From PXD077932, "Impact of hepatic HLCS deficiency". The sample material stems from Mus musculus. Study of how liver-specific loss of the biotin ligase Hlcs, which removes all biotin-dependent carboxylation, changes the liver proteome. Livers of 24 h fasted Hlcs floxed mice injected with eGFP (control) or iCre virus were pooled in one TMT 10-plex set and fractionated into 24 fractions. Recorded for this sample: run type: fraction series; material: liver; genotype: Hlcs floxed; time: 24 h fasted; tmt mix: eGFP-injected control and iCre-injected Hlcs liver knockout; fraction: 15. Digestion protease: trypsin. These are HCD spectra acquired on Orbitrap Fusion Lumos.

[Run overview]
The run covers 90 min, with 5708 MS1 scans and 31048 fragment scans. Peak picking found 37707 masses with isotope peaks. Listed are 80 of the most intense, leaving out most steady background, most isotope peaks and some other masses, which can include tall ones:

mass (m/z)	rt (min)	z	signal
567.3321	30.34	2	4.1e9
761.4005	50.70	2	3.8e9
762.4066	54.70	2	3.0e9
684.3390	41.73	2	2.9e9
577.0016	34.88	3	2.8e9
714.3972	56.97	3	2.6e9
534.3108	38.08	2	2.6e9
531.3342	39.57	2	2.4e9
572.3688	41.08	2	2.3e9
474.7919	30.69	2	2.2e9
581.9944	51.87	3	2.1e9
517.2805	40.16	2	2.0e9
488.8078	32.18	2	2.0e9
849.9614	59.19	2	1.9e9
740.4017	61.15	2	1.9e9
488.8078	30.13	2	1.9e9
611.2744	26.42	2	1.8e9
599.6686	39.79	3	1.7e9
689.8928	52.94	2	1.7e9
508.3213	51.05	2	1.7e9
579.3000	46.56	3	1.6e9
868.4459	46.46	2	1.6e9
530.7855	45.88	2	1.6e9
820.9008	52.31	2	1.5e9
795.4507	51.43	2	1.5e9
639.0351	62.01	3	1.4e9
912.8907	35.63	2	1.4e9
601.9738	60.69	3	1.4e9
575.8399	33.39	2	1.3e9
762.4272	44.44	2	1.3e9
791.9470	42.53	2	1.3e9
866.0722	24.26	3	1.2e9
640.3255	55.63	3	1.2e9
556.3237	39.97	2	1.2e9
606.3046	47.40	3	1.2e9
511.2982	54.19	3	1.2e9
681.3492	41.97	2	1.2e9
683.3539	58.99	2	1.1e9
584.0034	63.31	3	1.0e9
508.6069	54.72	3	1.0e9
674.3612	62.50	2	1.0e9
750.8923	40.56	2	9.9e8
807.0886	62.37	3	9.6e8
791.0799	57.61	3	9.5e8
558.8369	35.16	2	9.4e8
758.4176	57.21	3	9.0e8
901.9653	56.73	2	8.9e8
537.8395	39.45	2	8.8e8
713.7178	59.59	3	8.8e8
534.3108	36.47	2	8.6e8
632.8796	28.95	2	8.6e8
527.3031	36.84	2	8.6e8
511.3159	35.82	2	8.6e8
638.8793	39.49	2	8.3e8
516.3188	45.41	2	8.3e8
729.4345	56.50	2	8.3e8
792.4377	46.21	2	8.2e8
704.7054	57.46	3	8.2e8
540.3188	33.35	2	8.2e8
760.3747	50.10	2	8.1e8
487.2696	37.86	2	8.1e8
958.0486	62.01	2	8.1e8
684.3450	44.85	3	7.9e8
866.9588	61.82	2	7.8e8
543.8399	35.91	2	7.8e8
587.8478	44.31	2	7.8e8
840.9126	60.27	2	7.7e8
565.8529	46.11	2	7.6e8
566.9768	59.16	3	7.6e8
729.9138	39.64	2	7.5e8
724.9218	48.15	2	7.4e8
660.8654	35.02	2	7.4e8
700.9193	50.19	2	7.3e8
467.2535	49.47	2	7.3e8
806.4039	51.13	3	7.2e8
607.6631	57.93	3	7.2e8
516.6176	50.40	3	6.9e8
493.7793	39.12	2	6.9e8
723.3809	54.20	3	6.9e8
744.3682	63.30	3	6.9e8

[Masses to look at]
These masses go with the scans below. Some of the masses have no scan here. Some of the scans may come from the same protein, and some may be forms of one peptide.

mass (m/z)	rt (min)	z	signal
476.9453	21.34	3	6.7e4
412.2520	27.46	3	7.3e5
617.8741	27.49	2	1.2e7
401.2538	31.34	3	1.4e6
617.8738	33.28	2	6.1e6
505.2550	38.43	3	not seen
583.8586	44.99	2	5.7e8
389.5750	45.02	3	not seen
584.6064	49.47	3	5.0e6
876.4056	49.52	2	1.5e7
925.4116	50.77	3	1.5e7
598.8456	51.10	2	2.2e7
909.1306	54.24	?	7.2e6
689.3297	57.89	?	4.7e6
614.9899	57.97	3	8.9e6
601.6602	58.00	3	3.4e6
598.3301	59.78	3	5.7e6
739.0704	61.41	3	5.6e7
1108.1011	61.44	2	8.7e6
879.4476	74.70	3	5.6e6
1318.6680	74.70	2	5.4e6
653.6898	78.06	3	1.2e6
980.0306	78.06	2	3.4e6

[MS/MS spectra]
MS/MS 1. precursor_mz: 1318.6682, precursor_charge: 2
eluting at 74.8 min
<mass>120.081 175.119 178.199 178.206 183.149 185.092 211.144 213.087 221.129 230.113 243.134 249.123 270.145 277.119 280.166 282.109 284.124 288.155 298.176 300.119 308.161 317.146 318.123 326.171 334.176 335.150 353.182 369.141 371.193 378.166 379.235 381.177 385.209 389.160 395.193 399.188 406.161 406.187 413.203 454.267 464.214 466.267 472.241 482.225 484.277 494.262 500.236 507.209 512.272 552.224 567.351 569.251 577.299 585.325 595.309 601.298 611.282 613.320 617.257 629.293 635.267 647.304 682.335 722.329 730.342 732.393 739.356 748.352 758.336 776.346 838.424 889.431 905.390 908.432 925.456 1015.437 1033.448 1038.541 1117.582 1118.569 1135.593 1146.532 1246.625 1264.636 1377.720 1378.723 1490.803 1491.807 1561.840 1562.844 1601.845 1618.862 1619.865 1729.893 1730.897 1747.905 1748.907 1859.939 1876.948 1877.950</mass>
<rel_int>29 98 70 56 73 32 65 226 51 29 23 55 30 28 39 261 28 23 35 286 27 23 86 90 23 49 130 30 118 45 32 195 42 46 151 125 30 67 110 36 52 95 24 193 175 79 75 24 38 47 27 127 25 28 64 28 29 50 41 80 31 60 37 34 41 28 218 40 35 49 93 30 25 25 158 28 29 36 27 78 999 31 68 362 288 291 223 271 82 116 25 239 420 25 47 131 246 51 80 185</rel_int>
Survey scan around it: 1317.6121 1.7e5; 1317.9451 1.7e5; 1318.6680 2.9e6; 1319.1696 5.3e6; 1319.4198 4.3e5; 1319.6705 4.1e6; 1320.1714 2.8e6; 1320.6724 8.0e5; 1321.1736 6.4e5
Peptide: LPDSVTFEEGALIEPLSVGIYAC[Carbamidomethyl]R - 99%
Protein: Sorbitol dehydrogenase (Sord, Q64442)
Fragment annotation:
175.119: y1
335.150: y2
406.187: y3
569.251: y4
682.335: y5
739.356: y6
838.424: y7
925.456: y8
1038.541: y9
1135.593: y10
1264.636: y11
1377.720: y12
1490.803: y13
1561.840: y14
1618.862: y15
1747.905: y16
1876.948: y17
211.144: b2
326.171: b3
413.203: b4
512.272: b5
613.320: b6
889.431: b8
1146.532: b11
318.123: y2-NH3
389.160: y3-NH3
552.224: y4-NH3
722.329: y6-NH3
908.432: y8-NH3
1117.582: y10-H2O
1118.569: y10-NH3
1246.625: y11-H2O
1601.845: y15-NH3
1729.893: y16-H2O
308.161: b3-H2O
395.193: b4-H2O
494.262: b5-H2O
595.309: b6-H2O
183.149: a2
298.176: a3
385.209: a4
484.277: a5
585.325: a6
185.092: PD-CO internal
213.087: PD internal
221.129: TF-CO internal
243.134: IE internal
249.123: TF internal
270.145: SVT-H2O internal
277.119: FE internal
282.109: PDS-H2O internal
288.155: SVT internal
300.119: PDS internal
334.176: GIY internal
371.193: EGAL internal
378.166: TFE internal
399.188: PDSV internal
406.161: FEE internal
454.267: PLSVG internal
500.236: PDSVT internal
507.209: TFEE internal
567.351: PLSVGI internal
647.304: PDSVTF internal
120.081: imm. F
1378.723: y12 M+1
1491.807: y13 M+1
1562.844: y14 M+1
1619.865: y15 M+1
1730.897: y16-H2O M+1
1748.907: y16 M+1

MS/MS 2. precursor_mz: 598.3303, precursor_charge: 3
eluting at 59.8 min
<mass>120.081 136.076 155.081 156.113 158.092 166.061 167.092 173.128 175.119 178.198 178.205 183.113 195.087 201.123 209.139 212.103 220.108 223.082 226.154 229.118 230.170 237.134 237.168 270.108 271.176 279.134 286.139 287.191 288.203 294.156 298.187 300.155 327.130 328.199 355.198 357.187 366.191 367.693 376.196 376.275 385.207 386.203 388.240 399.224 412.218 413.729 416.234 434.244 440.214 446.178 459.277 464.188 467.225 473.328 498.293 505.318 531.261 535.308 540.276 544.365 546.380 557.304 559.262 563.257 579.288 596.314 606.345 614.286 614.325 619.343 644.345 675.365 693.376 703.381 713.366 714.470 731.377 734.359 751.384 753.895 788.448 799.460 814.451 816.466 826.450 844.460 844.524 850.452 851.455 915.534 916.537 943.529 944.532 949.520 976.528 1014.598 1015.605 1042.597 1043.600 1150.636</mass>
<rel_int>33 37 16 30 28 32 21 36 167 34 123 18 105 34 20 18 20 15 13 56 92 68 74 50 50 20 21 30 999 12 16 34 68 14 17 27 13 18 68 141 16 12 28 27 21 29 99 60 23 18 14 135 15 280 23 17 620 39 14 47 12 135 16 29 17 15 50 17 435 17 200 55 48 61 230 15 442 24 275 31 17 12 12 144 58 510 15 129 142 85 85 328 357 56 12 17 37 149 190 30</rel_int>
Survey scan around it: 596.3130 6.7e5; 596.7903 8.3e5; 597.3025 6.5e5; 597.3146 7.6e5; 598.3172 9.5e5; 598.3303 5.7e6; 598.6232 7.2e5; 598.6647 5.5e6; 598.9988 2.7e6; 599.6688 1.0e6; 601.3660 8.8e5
Peptide: [TMT6plex]-GEN[Deamidated]LSLVVHGPGDIR - 99%
Protein: Sorbitol dehydrogenase (Sord, Q64442)
Fragment annotation:
175.119: y1
288.203: y2
557.304: y5
614.325: y6
751.384: y7
376.196: y7++
850.452: y8
949.520: y9
753.895: y14++
287.191: b1
416.234: b2
531.261: b3
644.345: b4
731.377: b5
844.460: b6
943.529: b7
1042.597: b8
158.092: y1-NH3
271.176: y2-NH3
386.203: y3-NH3
540.276: y5-NH3
596.314: y6-H2O
734.359: y7-NH3
713.366: b5-H2O
826.450: b6-H2O
388.240: a2
703.381: a5
816.466: a6
915.534: a7
1014.598: a8
155.081: GP internal
167.092: HG-CO internal
173.128: LS-CO internal
183.113: LS-H2O internal
195.087: HG internal
201.123: LS internal
209.139: VH-CO internal
212.103: GPG internal
229.118: N[Deamidated]L internal
237.134: VH internal
270.108: PGD internal
286.139: GDI internal
294.156: VHG internal
327.130: GPGD internal
230.170: intact tag
916.537: a7 M+1
944.532: b7 M+1
1043.600: b8 M+1

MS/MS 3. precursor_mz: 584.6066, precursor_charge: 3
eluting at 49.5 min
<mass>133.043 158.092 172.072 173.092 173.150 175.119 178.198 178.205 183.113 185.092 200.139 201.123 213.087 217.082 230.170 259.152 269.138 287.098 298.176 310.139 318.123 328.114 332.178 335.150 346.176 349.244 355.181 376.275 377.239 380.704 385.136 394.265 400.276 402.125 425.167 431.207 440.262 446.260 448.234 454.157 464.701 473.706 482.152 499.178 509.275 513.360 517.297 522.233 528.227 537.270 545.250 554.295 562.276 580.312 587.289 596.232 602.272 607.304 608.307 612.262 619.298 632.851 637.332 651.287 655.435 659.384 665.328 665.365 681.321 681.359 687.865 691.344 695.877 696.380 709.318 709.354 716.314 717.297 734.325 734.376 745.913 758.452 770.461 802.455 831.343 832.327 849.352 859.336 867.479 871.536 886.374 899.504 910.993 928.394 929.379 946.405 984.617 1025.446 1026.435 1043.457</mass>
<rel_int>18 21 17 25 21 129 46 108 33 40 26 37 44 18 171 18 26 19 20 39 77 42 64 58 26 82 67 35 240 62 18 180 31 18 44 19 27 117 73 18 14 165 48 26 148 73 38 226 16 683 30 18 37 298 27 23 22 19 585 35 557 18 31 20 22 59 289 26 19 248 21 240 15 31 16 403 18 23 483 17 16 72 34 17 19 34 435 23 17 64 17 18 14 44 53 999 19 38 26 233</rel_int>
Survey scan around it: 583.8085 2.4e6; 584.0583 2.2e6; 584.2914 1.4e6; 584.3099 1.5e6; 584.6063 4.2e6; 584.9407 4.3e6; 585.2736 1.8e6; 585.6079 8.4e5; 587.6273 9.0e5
Peptide: [TMT6plex]-FC[Carbamidomethyl]ATPPDDGNLC[Carbamidomethyl]R - 99%
Protein: Sorbitol dehydrogenase (Sord, Q64442)
Fragment annotation:
175.119: y1
335.150: y2
448.234: y3
562.276: y4
619.298: y5
734.325: y6
849.352: y7
946.405: y8
473.706: y8++
1043.457: y9
522.233: y9++
377.239: b1
537.270: b2
608.307: b3
709.354: b4
158.092: y1-NH3
318.123: y2-NH3
431.207: y3-NH3
545.250: y4-NH3
602.272: y5-NH3
716.314: y6-H2O
717.297: y6-NH3
831.343: y7-H2O
832.327: y7-NH3
928.394: y8-H2O
929.379: y8-NH3
464.701: y8-H2O++
1025.446: y9-H2O
1026.435: y9-NH3
691.344: b4-H2O
349.244: a1
509.275: a2
580.312: a3
681.359: a4
172.072: GN internal
173.092: AT internal
185.092: PD-CO internal
213.087: PD internal
287.098: DGN internal
310.139: PPD internal
328.114: PDD internal
385.136: PDDG internal
402.125: DDGN internal
425.167: PPDD internal
499.178: PDDGN internal
596.232: PPDDGN internal
612.262: PDDGNL internal
133.043: imm. C(cam)
230.170: intact tag

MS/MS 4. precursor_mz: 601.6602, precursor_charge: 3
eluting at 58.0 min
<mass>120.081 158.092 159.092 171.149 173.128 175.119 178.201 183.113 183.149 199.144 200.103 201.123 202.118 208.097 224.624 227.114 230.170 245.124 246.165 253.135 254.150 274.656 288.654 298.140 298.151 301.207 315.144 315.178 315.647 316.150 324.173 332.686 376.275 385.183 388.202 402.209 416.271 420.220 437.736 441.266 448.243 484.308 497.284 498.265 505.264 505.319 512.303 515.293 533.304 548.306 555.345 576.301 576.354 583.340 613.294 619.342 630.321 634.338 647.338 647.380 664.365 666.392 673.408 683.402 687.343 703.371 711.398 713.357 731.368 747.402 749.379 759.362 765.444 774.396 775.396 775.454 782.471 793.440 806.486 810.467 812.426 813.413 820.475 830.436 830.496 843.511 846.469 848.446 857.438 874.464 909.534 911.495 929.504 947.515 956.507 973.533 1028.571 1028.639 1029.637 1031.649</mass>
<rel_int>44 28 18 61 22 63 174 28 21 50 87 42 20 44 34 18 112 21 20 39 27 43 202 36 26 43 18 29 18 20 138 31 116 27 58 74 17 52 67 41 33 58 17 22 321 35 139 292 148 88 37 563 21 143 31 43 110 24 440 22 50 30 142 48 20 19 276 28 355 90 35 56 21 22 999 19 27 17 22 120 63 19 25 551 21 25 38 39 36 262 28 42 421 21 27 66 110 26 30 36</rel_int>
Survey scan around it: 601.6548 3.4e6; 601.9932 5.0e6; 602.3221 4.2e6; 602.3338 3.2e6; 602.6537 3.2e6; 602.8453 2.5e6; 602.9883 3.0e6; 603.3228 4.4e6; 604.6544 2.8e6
Peptide: unassigned

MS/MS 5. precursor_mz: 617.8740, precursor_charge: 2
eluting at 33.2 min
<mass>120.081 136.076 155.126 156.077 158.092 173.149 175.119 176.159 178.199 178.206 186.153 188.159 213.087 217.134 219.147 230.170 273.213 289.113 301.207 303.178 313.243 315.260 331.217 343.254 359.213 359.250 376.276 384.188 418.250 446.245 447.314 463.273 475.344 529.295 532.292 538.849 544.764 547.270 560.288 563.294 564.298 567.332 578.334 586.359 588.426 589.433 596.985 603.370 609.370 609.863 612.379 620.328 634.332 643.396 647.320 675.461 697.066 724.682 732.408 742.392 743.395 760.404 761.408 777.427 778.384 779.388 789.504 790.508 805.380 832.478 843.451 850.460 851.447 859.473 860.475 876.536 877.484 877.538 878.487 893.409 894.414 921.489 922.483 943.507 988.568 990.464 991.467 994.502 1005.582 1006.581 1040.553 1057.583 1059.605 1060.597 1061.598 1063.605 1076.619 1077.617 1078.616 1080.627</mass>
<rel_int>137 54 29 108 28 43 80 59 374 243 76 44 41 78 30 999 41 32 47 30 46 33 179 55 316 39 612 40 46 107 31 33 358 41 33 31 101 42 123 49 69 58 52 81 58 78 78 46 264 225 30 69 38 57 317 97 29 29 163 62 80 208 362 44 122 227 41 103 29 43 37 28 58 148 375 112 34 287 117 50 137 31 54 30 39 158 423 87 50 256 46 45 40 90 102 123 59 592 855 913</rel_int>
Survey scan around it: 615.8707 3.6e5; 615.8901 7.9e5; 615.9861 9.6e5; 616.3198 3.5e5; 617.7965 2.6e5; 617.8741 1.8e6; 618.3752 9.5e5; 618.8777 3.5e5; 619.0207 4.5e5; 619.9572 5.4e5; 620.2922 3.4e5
Peptide: [TMT6plex]-ESNSIVK[TMT6plex] - 99%
Protein: Coatomer subunit beta' (Copb2, O55029)
Fragment annotation:
376.276: y1
475.344: y2
588.426: y3
675.461: y4
789.504: y5
876.536: y6
359.213: b1
446.245: b2
560.288: b3
647.320: b4
760.404: b5
859.473: b6
359.250: y1-NH3
742.392: b5-H2O
331.217: a1
418.250: a2
532.292: a3
732.408: a5
289.113: SNS internal
230.170: intact tag

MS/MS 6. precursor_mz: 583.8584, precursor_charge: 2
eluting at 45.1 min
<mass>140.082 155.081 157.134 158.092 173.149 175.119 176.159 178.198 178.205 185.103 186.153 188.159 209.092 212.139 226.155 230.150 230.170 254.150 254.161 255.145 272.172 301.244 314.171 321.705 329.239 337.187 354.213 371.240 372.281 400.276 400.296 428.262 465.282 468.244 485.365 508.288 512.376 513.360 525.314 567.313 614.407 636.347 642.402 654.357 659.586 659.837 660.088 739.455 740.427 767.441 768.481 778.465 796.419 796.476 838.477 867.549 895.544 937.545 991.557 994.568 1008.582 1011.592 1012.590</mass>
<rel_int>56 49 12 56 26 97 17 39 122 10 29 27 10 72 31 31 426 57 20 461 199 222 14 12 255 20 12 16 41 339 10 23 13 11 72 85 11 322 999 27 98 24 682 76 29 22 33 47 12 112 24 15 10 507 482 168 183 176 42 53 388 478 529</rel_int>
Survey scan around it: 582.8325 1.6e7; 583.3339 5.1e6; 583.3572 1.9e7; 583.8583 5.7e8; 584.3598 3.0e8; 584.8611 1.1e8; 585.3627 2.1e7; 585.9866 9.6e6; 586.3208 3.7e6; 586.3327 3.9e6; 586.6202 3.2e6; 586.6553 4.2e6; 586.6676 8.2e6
Peptide: [TMT6plex]-VAIEPGVPR - 99%
Protein: Sorbitol dehydrogenase (Sord, Q64442)
Fragment annotation:
175.119: y1
272.172: y2
371.240: y3
428.262: y4
525.314: y5
654.357: y6
767.441: y7
838.477: y8
329.239: b1
400.276: b2
513.360: b3
642.402: b4
739.455: b5
796.476: b6
895.544: b7
158.092: y1-NH3
254.161: y2-H2O
255.145: y2-NH3
354.213: y3-NH3
508.288: y5-NH3
636.347: y6-H2O
778.465: b6-H2O
301.244: a1
372.281: a2
485.365: a3
614.407: a4
768.481: a6
867.549: a7
155.081: PG internal
254.150: PGV internal
314.171: AIE internal
230.170: intact tag

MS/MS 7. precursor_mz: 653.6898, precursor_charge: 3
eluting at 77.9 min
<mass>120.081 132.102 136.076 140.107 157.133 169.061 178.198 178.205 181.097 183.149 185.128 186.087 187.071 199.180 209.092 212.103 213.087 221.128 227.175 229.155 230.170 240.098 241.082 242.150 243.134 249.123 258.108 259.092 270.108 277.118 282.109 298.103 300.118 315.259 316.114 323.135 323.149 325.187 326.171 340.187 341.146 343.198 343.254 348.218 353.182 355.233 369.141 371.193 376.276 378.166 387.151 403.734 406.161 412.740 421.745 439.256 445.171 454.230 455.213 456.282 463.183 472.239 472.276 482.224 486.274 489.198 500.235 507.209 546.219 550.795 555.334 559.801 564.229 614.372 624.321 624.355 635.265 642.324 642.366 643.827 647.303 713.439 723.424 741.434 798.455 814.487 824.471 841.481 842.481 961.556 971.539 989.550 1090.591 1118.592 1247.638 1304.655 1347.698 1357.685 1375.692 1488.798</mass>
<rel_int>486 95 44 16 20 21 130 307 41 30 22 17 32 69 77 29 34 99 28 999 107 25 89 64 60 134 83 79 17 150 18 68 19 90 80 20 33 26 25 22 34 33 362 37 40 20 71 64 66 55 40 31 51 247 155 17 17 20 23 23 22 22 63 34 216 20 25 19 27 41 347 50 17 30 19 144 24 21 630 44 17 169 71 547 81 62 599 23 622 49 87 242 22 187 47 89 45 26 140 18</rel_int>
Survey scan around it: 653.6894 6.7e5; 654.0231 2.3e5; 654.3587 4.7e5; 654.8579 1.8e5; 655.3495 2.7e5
Peptide: [TMT6plex]-LPDSVTFEEGALIEPL - 99%
Protein: Sorbitol dehydrogenase (Sord, Q64442)
Fragment annotation:
132.102: y1
229.155: y2
343.254: b1
555.334: b3
642.366: b4
741.434: b5
842.481: b6
989.550: b7
1118.592: b8
1247.638: b9
1304.655: b10
1375.692: b11
340.187: y3-H2O
624.355: b4-H2O
723.424: b5-H2O
824.471: b6-H2O
971.539: b7-H2O
1357.685: b11-H2O
315.259: a1
614.372: a4
713.439: a5
814.487: a6
961.556: a7
1090.591: a8
1347.698: a11
157.133: AL-CO internal
169.061: EG-H2O internal
185.128: AL internal
187.071: EG internal
199.180: LI-CO internal
213.087: PD internal
221.128: TF-CO internal
227.175: LI internal
240.098: EGA-H2O internal
241.082: EE-H2O internal
242.150: GAL internal
243.134: IE internal
249.123: TF internal
258.108: EGA internal
259.092: EE internal
277.118: FE internal
282.109: PDS-H2O internal
298.103: EEG-H2O internal
300.118: PDS internal
316.114: EEG internal
355.233: GALI internal
371.193: EGAL internal
378.166: TFE internal
387.151: EEGA internal
406.161: FEE internal
463.183: FEEG internal
500.235: PDSVT internal
507.209: TFEE internal
647.303: PDSVTF internal
120.081: imm. F
230.170: intact tag

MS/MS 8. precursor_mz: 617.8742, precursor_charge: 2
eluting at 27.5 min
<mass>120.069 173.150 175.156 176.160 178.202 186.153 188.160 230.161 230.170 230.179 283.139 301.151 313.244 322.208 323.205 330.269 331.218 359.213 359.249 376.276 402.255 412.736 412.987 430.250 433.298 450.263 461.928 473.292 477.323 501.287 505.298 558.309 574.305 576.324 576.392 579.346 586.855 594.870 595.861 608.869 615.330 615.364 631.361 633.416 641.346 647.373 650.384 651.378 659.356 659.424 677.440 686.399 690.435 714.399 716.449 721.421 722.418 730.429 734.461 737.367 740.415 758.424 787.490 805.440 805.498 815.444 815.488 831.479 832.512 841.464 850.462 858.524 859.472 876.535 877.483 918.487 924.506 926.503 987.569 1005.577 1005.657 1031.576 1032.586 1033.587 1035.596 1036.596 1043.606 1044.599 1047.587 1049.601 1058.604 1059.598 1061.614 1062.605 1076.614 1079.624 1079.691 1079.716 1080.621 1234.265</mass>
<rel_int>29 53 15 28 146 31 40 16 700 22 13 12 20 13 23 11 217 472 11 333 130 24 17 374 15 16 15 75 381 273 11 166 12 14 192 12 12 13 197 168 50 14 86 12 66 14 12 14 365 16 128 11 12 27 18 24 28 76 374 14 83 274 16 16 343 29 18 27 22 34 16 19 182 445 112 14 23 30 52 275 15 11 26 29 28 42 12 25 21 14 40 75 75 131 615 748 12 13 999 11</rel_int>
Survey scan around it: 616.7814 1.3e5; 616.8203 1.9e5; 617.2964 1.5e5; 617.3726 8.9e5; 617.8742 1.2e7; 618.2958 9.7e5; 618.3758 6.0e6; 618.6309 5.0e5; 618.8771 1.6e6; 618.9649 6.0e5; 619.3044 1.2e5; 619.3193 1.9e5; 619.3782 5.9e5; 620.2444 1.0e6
Peptide: [TMT6plex]-EAAGTVTK[TMT6plex] - 99%
Protein: Sorbitol dehydrogenase (Sord, Q64442)
Fragment annotation:
376.276: y1
477.323: y2
576.392: y3
677.440: y4
734.461: y5
805.498: y6
876.535: y7
359.213: b1
430.250: b2
501.287: b3
558.309: b4
659.356: b5
758.424: b6
859.472: b7
359.249: y1-NH3
659.424: y4-H2O
716.449: y5-H2O
787.490: y6-H2O
858.524: y7-H2O
641.346: b5-H2O
740.415: b6-H2O
841.464: b7-H2O
331.218: a1
402.255: a2
473.292: a3
631.361: a5
730.429: a6
831.479: a7
608.869: precursor-H2O++
301.151: AAGT internal
230.170: intact tag

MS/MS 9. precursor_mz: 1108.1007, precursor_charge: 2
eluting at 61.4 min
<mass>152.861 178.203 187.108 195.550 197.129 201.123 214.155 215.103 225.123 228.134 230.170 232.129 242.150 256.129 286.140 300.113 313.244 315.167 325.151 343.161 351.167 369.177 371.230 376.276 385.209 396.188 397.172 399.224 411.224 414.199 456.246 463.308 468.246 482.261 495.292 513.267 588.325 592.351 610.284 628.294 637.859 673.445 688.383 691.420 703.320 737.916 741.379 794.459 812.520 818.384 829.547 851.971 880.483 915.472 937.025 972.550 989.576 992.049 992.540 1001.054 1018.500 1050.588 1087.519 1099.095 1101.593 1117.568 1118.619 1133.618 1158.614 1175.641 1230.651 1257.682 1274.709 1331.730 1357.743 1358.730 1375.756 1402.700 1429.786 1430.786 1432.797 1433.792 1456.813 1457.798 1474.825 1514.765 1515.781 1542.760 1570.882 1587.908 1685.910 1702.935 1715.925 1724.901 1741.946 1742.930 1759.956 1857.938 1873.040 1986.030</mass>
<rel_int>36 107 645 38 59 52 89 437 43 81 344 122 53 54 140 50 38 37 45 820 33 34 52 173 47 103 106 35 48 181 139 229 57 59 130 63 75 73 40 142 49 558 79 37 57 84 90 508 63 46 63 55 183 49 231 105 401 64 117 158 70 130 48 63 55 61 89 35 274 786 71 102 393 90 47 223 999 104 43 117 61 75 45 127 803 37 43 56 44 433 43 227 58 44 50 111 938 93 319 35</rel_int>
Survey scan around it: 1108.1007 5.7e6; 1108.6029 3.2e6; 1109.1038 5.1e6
Peptide: DVQIGDIVTVGEC[Carbamidomethyl]RPLSK[TMT6plex] - 99%
Protein: Small ribosomal subunit protein uS17 (Rps11, P62281)
Fragment annotation:
376.276: y1
463.308: y2
673.445: y4
829.547: y5
989.576: y6
1118.619: y7
1175.641: y8
1274.709: y9
637.859: y9++
1375.756: y10
688.383: y10++
1474.825: y11
737.916: y11++
1587.908: y12
794.459: y12++
1702.935: y13
851.971: y13++
1759.956: y14
880.483: y14++
1873.040: y15
937.025: y15++
1001.054: y16++
1050.588: y17++
215.103: b2
343.161: b3
456.246: b4
513.267: b5
628.294: b6
741.379: b7
1542.760: b14
812.520: y5-NH3
972.550: y6-NH3
1101.593: y7-NH3
1158.614: y8-NH3
1257.682: y9-NH3
1357.743: y10-H2O
1358.730: y10-NH3
1456.813: y11-H2O
1457.798: y11-NH3
1570.882: y12-NH3
1685.910: y13-NH3
1741.946: y14-H2O
1742.930: y14-NH3
992.049: y16-H2O++
992.540: y16-NH3++
325.151: b3-H2O
610.284: b6-H2O
187.108: a2
315.167: a3
1514.765: a14
1099.095: precursor-H2O++
201.123: VT internal
214.155: QI-CO internal
228.134: VQ internal
242.150: QI internal
286.140: IGD internal
385.209: GDIV internal
399.224: IGDI internal
414.199: QIGD internal
230.170: intact tag
1515.781: a14 M+1

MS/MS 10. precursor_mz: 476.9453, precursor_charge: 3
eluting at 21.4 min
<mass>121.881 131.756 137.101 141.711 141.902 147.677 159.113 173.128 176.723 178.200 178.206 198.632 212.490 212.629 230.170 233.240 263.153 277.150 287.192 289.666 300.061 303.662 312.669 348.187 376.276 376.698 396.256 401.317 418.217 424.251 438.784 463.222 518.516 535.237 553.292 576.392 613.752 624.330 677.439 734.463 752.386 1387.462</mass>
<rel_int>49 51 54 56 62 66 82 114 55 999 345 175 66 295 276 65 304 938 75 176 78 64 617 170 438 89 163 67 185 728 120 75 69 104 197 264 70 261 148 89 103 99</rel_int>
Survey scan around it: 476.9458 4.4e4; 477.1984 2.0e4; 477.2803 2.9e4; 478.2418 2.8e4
Against scan 8, the neutral mass is about 194.08 Da heavier. The peaks in common include that scan's y1, y3, y4 and y5. Moved by the same mass: that scan's b1 to 553.292 (b3 here), b2 to 624.330 (b4 here), b4 to 752.386 (b6 here).
Peptide: [TMT6plex]-GHEAAGTVTK[TMT6plex] - 99%
Protein: Sorbitol dehydrogenase (Sord, Q64442)
Fragment annotation:
376.276: y1
576.392: y3
677.439: y4
734.463: y5
287.192: b1
424.251: b2
212.629: b2++
553.292: b3
277.150: b3++
624.330: b4
312.669: b4++
348.187: b5++
752.386: b6
376.698: b6++
303.662: b4-H2O++
418.217: b7-H2O++
396.256: a2
230.170: intact tag

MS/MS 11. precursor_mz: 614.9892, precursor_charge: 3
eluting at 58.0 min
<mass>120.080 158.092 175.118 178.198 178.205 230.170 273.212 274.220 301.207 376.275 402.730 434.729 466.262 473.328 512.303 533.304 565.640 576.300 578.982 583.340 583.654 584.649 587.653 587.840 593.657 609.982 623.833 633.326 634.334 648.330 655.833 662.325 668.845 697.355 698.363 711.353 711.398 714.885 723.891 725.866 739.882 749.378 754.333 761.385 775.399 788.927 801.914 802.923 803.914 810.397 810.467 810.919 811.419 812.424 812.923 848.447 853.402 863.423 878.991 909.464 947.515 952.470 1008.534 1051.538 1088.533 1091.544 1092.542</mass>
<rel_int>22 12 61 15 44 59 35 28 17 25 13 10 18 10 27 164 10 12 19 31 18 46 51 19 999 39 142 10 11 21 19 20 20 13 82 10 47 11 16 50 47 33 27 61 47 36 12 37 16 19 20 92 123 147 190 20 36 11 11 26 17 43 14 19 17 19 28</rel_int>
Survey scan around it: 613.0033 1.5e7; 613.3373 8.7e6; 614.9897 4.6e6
Peptide: unassigned

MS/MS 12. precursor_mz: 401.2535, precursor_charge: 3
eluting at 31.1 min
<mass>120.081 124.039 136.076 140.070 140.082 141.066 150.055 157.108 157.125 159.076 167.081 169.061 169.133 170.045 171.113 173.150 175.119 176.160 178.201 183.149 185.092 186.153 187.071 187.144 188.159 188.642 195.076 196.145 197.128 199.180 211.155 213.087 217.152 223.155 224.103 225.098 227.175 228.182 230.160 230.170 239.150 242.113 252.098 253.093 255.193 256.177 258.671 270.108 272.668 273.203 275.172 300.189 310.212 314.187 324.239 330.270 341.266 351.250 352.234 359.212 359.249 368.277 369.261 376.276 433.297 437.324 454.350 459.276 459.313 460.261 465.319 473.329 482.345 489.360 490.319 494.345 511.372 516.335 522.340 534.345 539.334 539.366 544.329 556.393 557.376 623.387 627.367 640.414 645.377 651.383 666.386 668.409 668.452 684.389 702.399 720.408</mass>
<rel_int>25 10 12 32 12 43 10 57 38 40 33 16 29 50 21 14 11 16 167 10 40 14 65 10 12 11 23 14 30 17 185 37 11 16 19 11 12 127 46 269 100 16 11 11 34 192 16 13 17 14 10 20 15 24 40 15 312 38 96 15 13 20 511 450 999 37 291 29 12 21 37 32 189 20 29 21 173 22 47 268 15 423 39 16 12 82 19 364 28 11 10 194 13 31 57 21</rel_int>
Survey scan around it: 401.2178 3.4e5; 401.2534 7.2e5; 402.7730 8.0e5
Peptide: RVLLGETGK[TMT6plex] - 99%
Protein: Small ribosomal subunit protein uS17 (Rps11, P62281)
Fragment annotation:
376.276: y1
188.642: y1++
433.297: y2
217.152: y2++
534.345: y3
720.408: y5
256.177: b2
369.261: b3
482.345: b4
539.366: b5
668.409: b6
359.249: y1-NH3
516.335: y3-H2O
258.671: y3-H2O++
645.377: y4-H2O
702.399: y5-H2O
239.150: b2-NH3
120.081: b2-NH3++
351.250: b3-H2O
352.234: b3-NH3
465.319: b4-NH3
522.340: b5-NH3
651.383: b6-NH3
228.182: a2
341.266: a3
454.350: a4
511.372: a5
640.414: a6
141.066: TG-H2O internal
159.076: TG internal
169.061: GE-H2O internal
171.113: LG internal
187.071: GE internal
199.180: LL-CO internal
227.175: LL internal
230.170: intact tag

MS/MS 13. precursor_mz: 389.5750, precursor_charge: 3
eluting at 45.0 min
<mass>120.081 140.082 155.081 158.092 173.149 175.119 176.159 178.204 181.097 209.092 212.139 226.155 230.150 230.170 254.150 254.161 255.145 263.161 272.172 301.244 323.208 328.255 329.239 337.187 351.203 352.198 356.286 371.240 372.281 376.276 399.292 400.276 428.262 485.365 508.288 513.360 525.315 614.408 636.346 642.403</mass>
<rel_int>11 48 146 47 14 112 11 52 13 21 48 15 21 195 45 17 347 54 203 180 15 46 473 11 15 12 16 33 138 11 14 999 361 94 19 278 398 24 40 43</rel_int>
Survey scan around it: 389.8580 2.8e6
Same neutral mass as scan 6, in a different charge state and at about the same time. Shared peaks include scan 6's b2, b3, b4, y1, y2, y3, y4 and y5.
Peptide: [TMT6plex]-VAIEPGVPR - 99%
Protein: Sorbitol dehydrogenase (Sord, Q64442)
Fragment annotation:
175.119: y1
272.172: y2
371.240: y3
428.262: y4
525.315: y5
263.161: y5++
329.239: b1
400.276: b2
513.360: b3
642.403: b4
158.092: y1-NH3
254.161: y2-H2O
255.145: y2-NH3
508.288: y5-NH3
636.346: y6-H2O
301.244: a1
372.281: a2
485.365: a3
614.408: a4
155.081: PG internal
254.150: PGV internal
351.203: PGVP internal
230.170: intact tag

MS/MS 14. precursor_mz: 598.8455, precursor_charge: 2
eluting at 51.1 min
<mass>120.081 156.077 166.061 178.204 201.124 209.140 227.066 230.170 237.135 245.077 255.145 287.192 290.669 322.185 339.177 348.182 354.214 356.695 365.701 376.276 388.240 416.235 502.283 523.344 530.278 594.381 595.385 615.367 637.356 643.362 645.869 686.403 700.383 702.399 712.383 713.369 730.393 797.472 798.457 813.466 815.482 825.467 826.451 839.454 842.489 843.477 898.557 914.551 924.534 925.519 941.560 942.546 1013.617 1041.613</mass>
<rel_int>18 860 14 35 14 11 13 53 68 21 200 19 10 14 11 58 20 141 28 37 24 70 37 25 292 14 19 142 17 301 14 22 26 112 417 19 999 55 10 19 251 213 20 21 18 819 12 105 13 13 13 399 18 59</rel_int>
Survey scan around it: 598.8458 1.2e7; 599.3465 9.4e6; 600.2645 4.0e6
Peptide: [TMT6plex]-GENLSLVVH - 99%
Protein: Sorbitol dehydrogenase (Sord, Q64442)
Fragment annotation:
156.077: y1
255.145: y2
354.214: y3
287.192: b1
416.235: b2
530.278: b3
643.362: b4
730.393: b5
843.477: b6
942.546: b7
1041.613: b8
237.135: y2-H2O
712.383: b5-H2O
713.369: b5-NH3
825.467: b6-H2O
826.451: b6-NH3
924.534: b7-H2O
925.519: b7-NH3
388.240: a2
502.283: a3
615.367: a4
702.399: a5
815.482: a6
914.551: a7
1013.617: a8
201.124: LS internal
230.170: intact tag

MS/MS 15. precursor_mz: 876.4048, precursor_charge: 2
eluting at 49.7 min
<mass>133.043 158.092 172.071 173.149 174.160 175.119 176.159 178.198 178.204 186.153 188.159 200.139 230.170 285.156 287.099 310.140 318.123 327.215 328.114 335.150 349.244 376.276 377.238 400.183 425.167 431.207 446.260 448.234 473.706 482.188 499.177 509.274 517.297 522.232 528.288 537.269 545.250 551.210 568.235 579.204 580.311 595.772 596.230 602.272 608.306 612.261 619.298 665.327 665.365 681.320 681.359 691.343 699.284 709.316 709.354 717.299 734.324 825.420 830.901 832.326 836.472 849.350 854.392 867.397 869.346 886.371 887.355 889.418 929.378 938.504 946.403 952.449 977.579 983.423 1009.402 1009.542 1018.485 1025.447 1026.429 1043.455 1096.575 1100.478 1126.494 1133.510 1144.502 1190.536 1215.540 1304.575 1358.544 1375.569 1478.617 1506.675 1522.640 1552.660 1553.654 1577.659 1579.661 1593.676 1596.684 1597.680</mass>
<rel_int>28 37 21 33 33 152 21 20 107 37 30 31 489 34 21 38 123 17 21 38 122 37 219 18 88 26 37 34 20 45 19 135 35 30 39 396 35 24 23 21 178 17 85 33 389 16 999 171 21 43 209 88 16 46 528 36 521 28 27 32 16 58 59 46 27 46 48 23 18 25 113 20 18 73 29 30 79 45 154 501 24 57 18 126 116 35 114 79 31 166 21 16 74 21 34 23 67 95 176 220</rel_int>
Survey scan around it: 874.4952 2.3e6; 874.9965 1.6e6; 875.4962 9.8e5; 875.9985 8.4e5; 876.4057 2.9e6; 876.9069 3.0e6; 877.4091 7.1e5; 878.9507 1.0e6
Same neutral mass as scan 3, in a different charge state and at about the same time. The peaks in common include that scan's y3, y5, y6, y7, y8, y8++, y9 and y9++.
Peptide: [TMT6plex]-FC[Carbamidomethyl]ATPPDDGNLC[Carbamidomethyl]R - 99%
Protein: Sorbitol dehydrogenase (Sord, Q64442)
Fragment annotation:
175.119: y1
335.150: y2
448.234: y3
619.298: y5
734.324: y6
849.350: y7
946.403: y8
473.706: y8++
1043.455: y9
522.232: y9++
1144.502: y10
1215.540: y11
1375.569: y12
377.238: b1
537.269: b2
608.306: b3
709.354: b4
1018.485: b7
1133.510: b8
1190.536: b9
1304.575: b10
158.092: y1-NH3
318.123: y2-NH3
431.207: y3-NH3
545.250: y4-NH3
602.272: y5-NH3
717.299: y6-NH3
832.326: y7-NH3
929.378: y8-NH3
1025.447: y9-H2O
1026.429: y9-NH3
1126.494: y10-H2O
1358.544: y12-NH3
691.343: b4-H2O
349.244: a1
509.274: a2
580.311: a3
681.359: a4
867.397: precursor-H2O++
172.071: GN internal
285.156: GNL internal
287.099: DGN internal
310.140: PPD internal
328.114: PDD internal
400.183: DGNL internal
425.167: PPDD internal
482.188: PPDDG internal
499.177: PDDGN internal
596.230: PPDDGN internal
612.261: PDDGNL internal
133.043: imm. C(cam)
230.170: intact tag

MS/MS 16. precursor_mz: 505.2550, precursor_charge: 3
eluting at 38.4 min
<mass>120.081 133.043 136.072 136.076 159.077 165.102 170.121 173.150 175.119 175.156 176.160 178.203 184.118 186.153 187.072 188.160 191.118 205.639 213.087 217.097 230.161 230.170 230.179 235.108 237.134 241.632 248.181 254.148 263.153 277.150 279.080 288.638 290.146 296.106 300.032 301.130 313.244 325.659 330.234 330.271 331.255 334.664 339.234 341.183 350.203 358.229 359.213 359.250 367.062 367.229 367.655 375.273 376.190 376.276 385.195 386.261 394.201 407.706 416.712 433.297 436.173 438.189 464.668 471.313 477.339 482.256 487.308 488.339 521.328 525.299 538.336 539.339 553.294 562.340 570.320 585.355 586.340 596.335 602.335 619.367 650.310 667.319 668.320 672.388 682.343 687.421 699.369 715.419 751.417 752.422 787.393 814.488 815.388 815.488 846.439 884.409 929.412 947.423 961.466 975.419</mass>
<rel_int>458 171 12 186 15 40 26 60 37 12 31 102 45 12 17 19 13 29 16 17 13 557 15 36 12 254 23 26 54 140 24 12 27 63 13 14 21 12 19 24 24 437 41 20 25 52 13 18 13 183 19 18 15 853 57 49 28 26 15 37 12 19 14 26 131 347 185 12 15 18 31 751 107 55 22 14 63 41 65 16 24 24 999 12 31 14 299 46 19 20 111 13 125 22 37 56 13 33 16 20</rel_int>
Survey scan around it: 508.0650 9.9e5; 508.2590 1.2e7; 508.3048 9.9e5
Peptide: [TMT6plex]-HN[Deamidated]ADFC[Carbamidomethyl]YK[TMT6plex] - 99%
Protein: Sorbitol dehydrogenase (Sord, Q64442)
Fragment annotation:
376.276: y1
539.339: y2
699.369: y3
846.439: y4
961.466: y5
367.229: b1
184.118: b1++
482.256: b2
241.632: b2++
553.294: b3
277.150: b3++
668.320: b4
334.664: b4++
815.388: b5
975.419: b6
359.250: y1-NH3
521.328: y2-H2O
682.343: y3-NH3
650.310: b4-H2O
325.659: b4-H2O++
339.234: a1
525.299: a3
787.393: a5
947.423: a6
159.077: N[Deamidated]A-CO internal
187.072: N[Deamidated]A internal
120.081: imm. F
133.043: imm. C(cam)
136.076: imm. Y
230.170: intact tag

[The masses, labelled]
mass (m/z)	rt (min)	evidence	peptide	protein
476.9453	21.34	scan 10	[TMT6plex]-GHEAAGTVTK[TMT6plex]	Sord
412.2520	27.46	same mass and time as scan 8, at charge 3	[TMT6plex]-EAAGTVTK[TMT6plex]	Sord
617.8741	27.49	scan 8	[TMT6plex]-EAAGTVTK[TMT6plex]	Sord
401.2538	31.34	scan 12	RVLLGETGK[TMT6plex]	Rps11
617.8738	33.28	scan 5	[TMT6plex]-ESNSIVK[TMT6plex]	Copb2
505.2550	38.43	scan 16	[TMT6plex]-HN[Deamidated]ADFC[Carbamidomethyl]YK[TMT6plex]	Sord
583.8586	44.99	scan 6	[TMT6plex]-VAIEPGVPR	Sord
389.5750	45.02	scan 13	[TMT6plex]-VAIEPGVPR	Sord
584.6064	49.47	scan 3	[TMT6plex]-FC[Carbamidomethyl]ATPPDDGNLC[Carbamidomethyl]R	Sord
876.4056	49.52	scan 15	[TMT6plex]-FC[Carbamidomethyl]ATPPDDGNLC[Carbamidomethyl]R	Sord
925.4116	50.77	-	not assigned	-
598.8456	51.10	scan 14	[TMT6plex]-GENLSLVVH	Sord
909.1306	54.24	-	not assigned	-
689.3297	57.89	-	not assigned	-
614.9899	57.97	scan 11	not assigned	-
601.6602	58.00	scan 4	not assigned	-
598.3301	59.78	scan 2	[TMT6plex]-GEN[Deamidated]LSLVVHGPGDIR	Sord
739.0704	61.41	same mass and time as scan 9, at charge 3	DVQIGDIVTVGEC[Carbamidomethyl]RPLSK[TMT6plex]	Rps11
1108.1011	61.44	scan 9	DVQIGDIVTVGEC[Carbamidomethyl]RPLSK[TMT6plex]	Rps11
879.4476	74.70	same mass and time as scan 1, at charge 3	LPDSVTFEEGALIEPLSVGIYAC[Carbamidomethyl]R	Sord
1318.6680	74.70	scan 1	LPDSVTFEEGALIEPLSVGIYAC[Carbamidomethyl]R	Sord
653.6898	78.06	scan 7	[TMT6plex]-LPDSVTFEEGALIEPL	Sord
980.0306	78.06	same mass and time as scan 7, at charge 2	[TMT6plex]-LPDSVTFEEGALIEPL	Sord

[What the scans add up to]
- Scans 1, 2, 3, 6, 7, 8, 10, 13, 14, 15 and 16: 9 peptides of Sorbitol dehydrogenase (Sord, Q64442). These scans cover residues 7-21, 69-78, 92-100, 119-131 and 135-166 of its 357 residues.
- Scans 9 and 12: 2 peptides of Small ribosomal subunit protein uS17 (Rps11, P62281). These scans cover residues 22-30 and 119-136 of its 158 residues.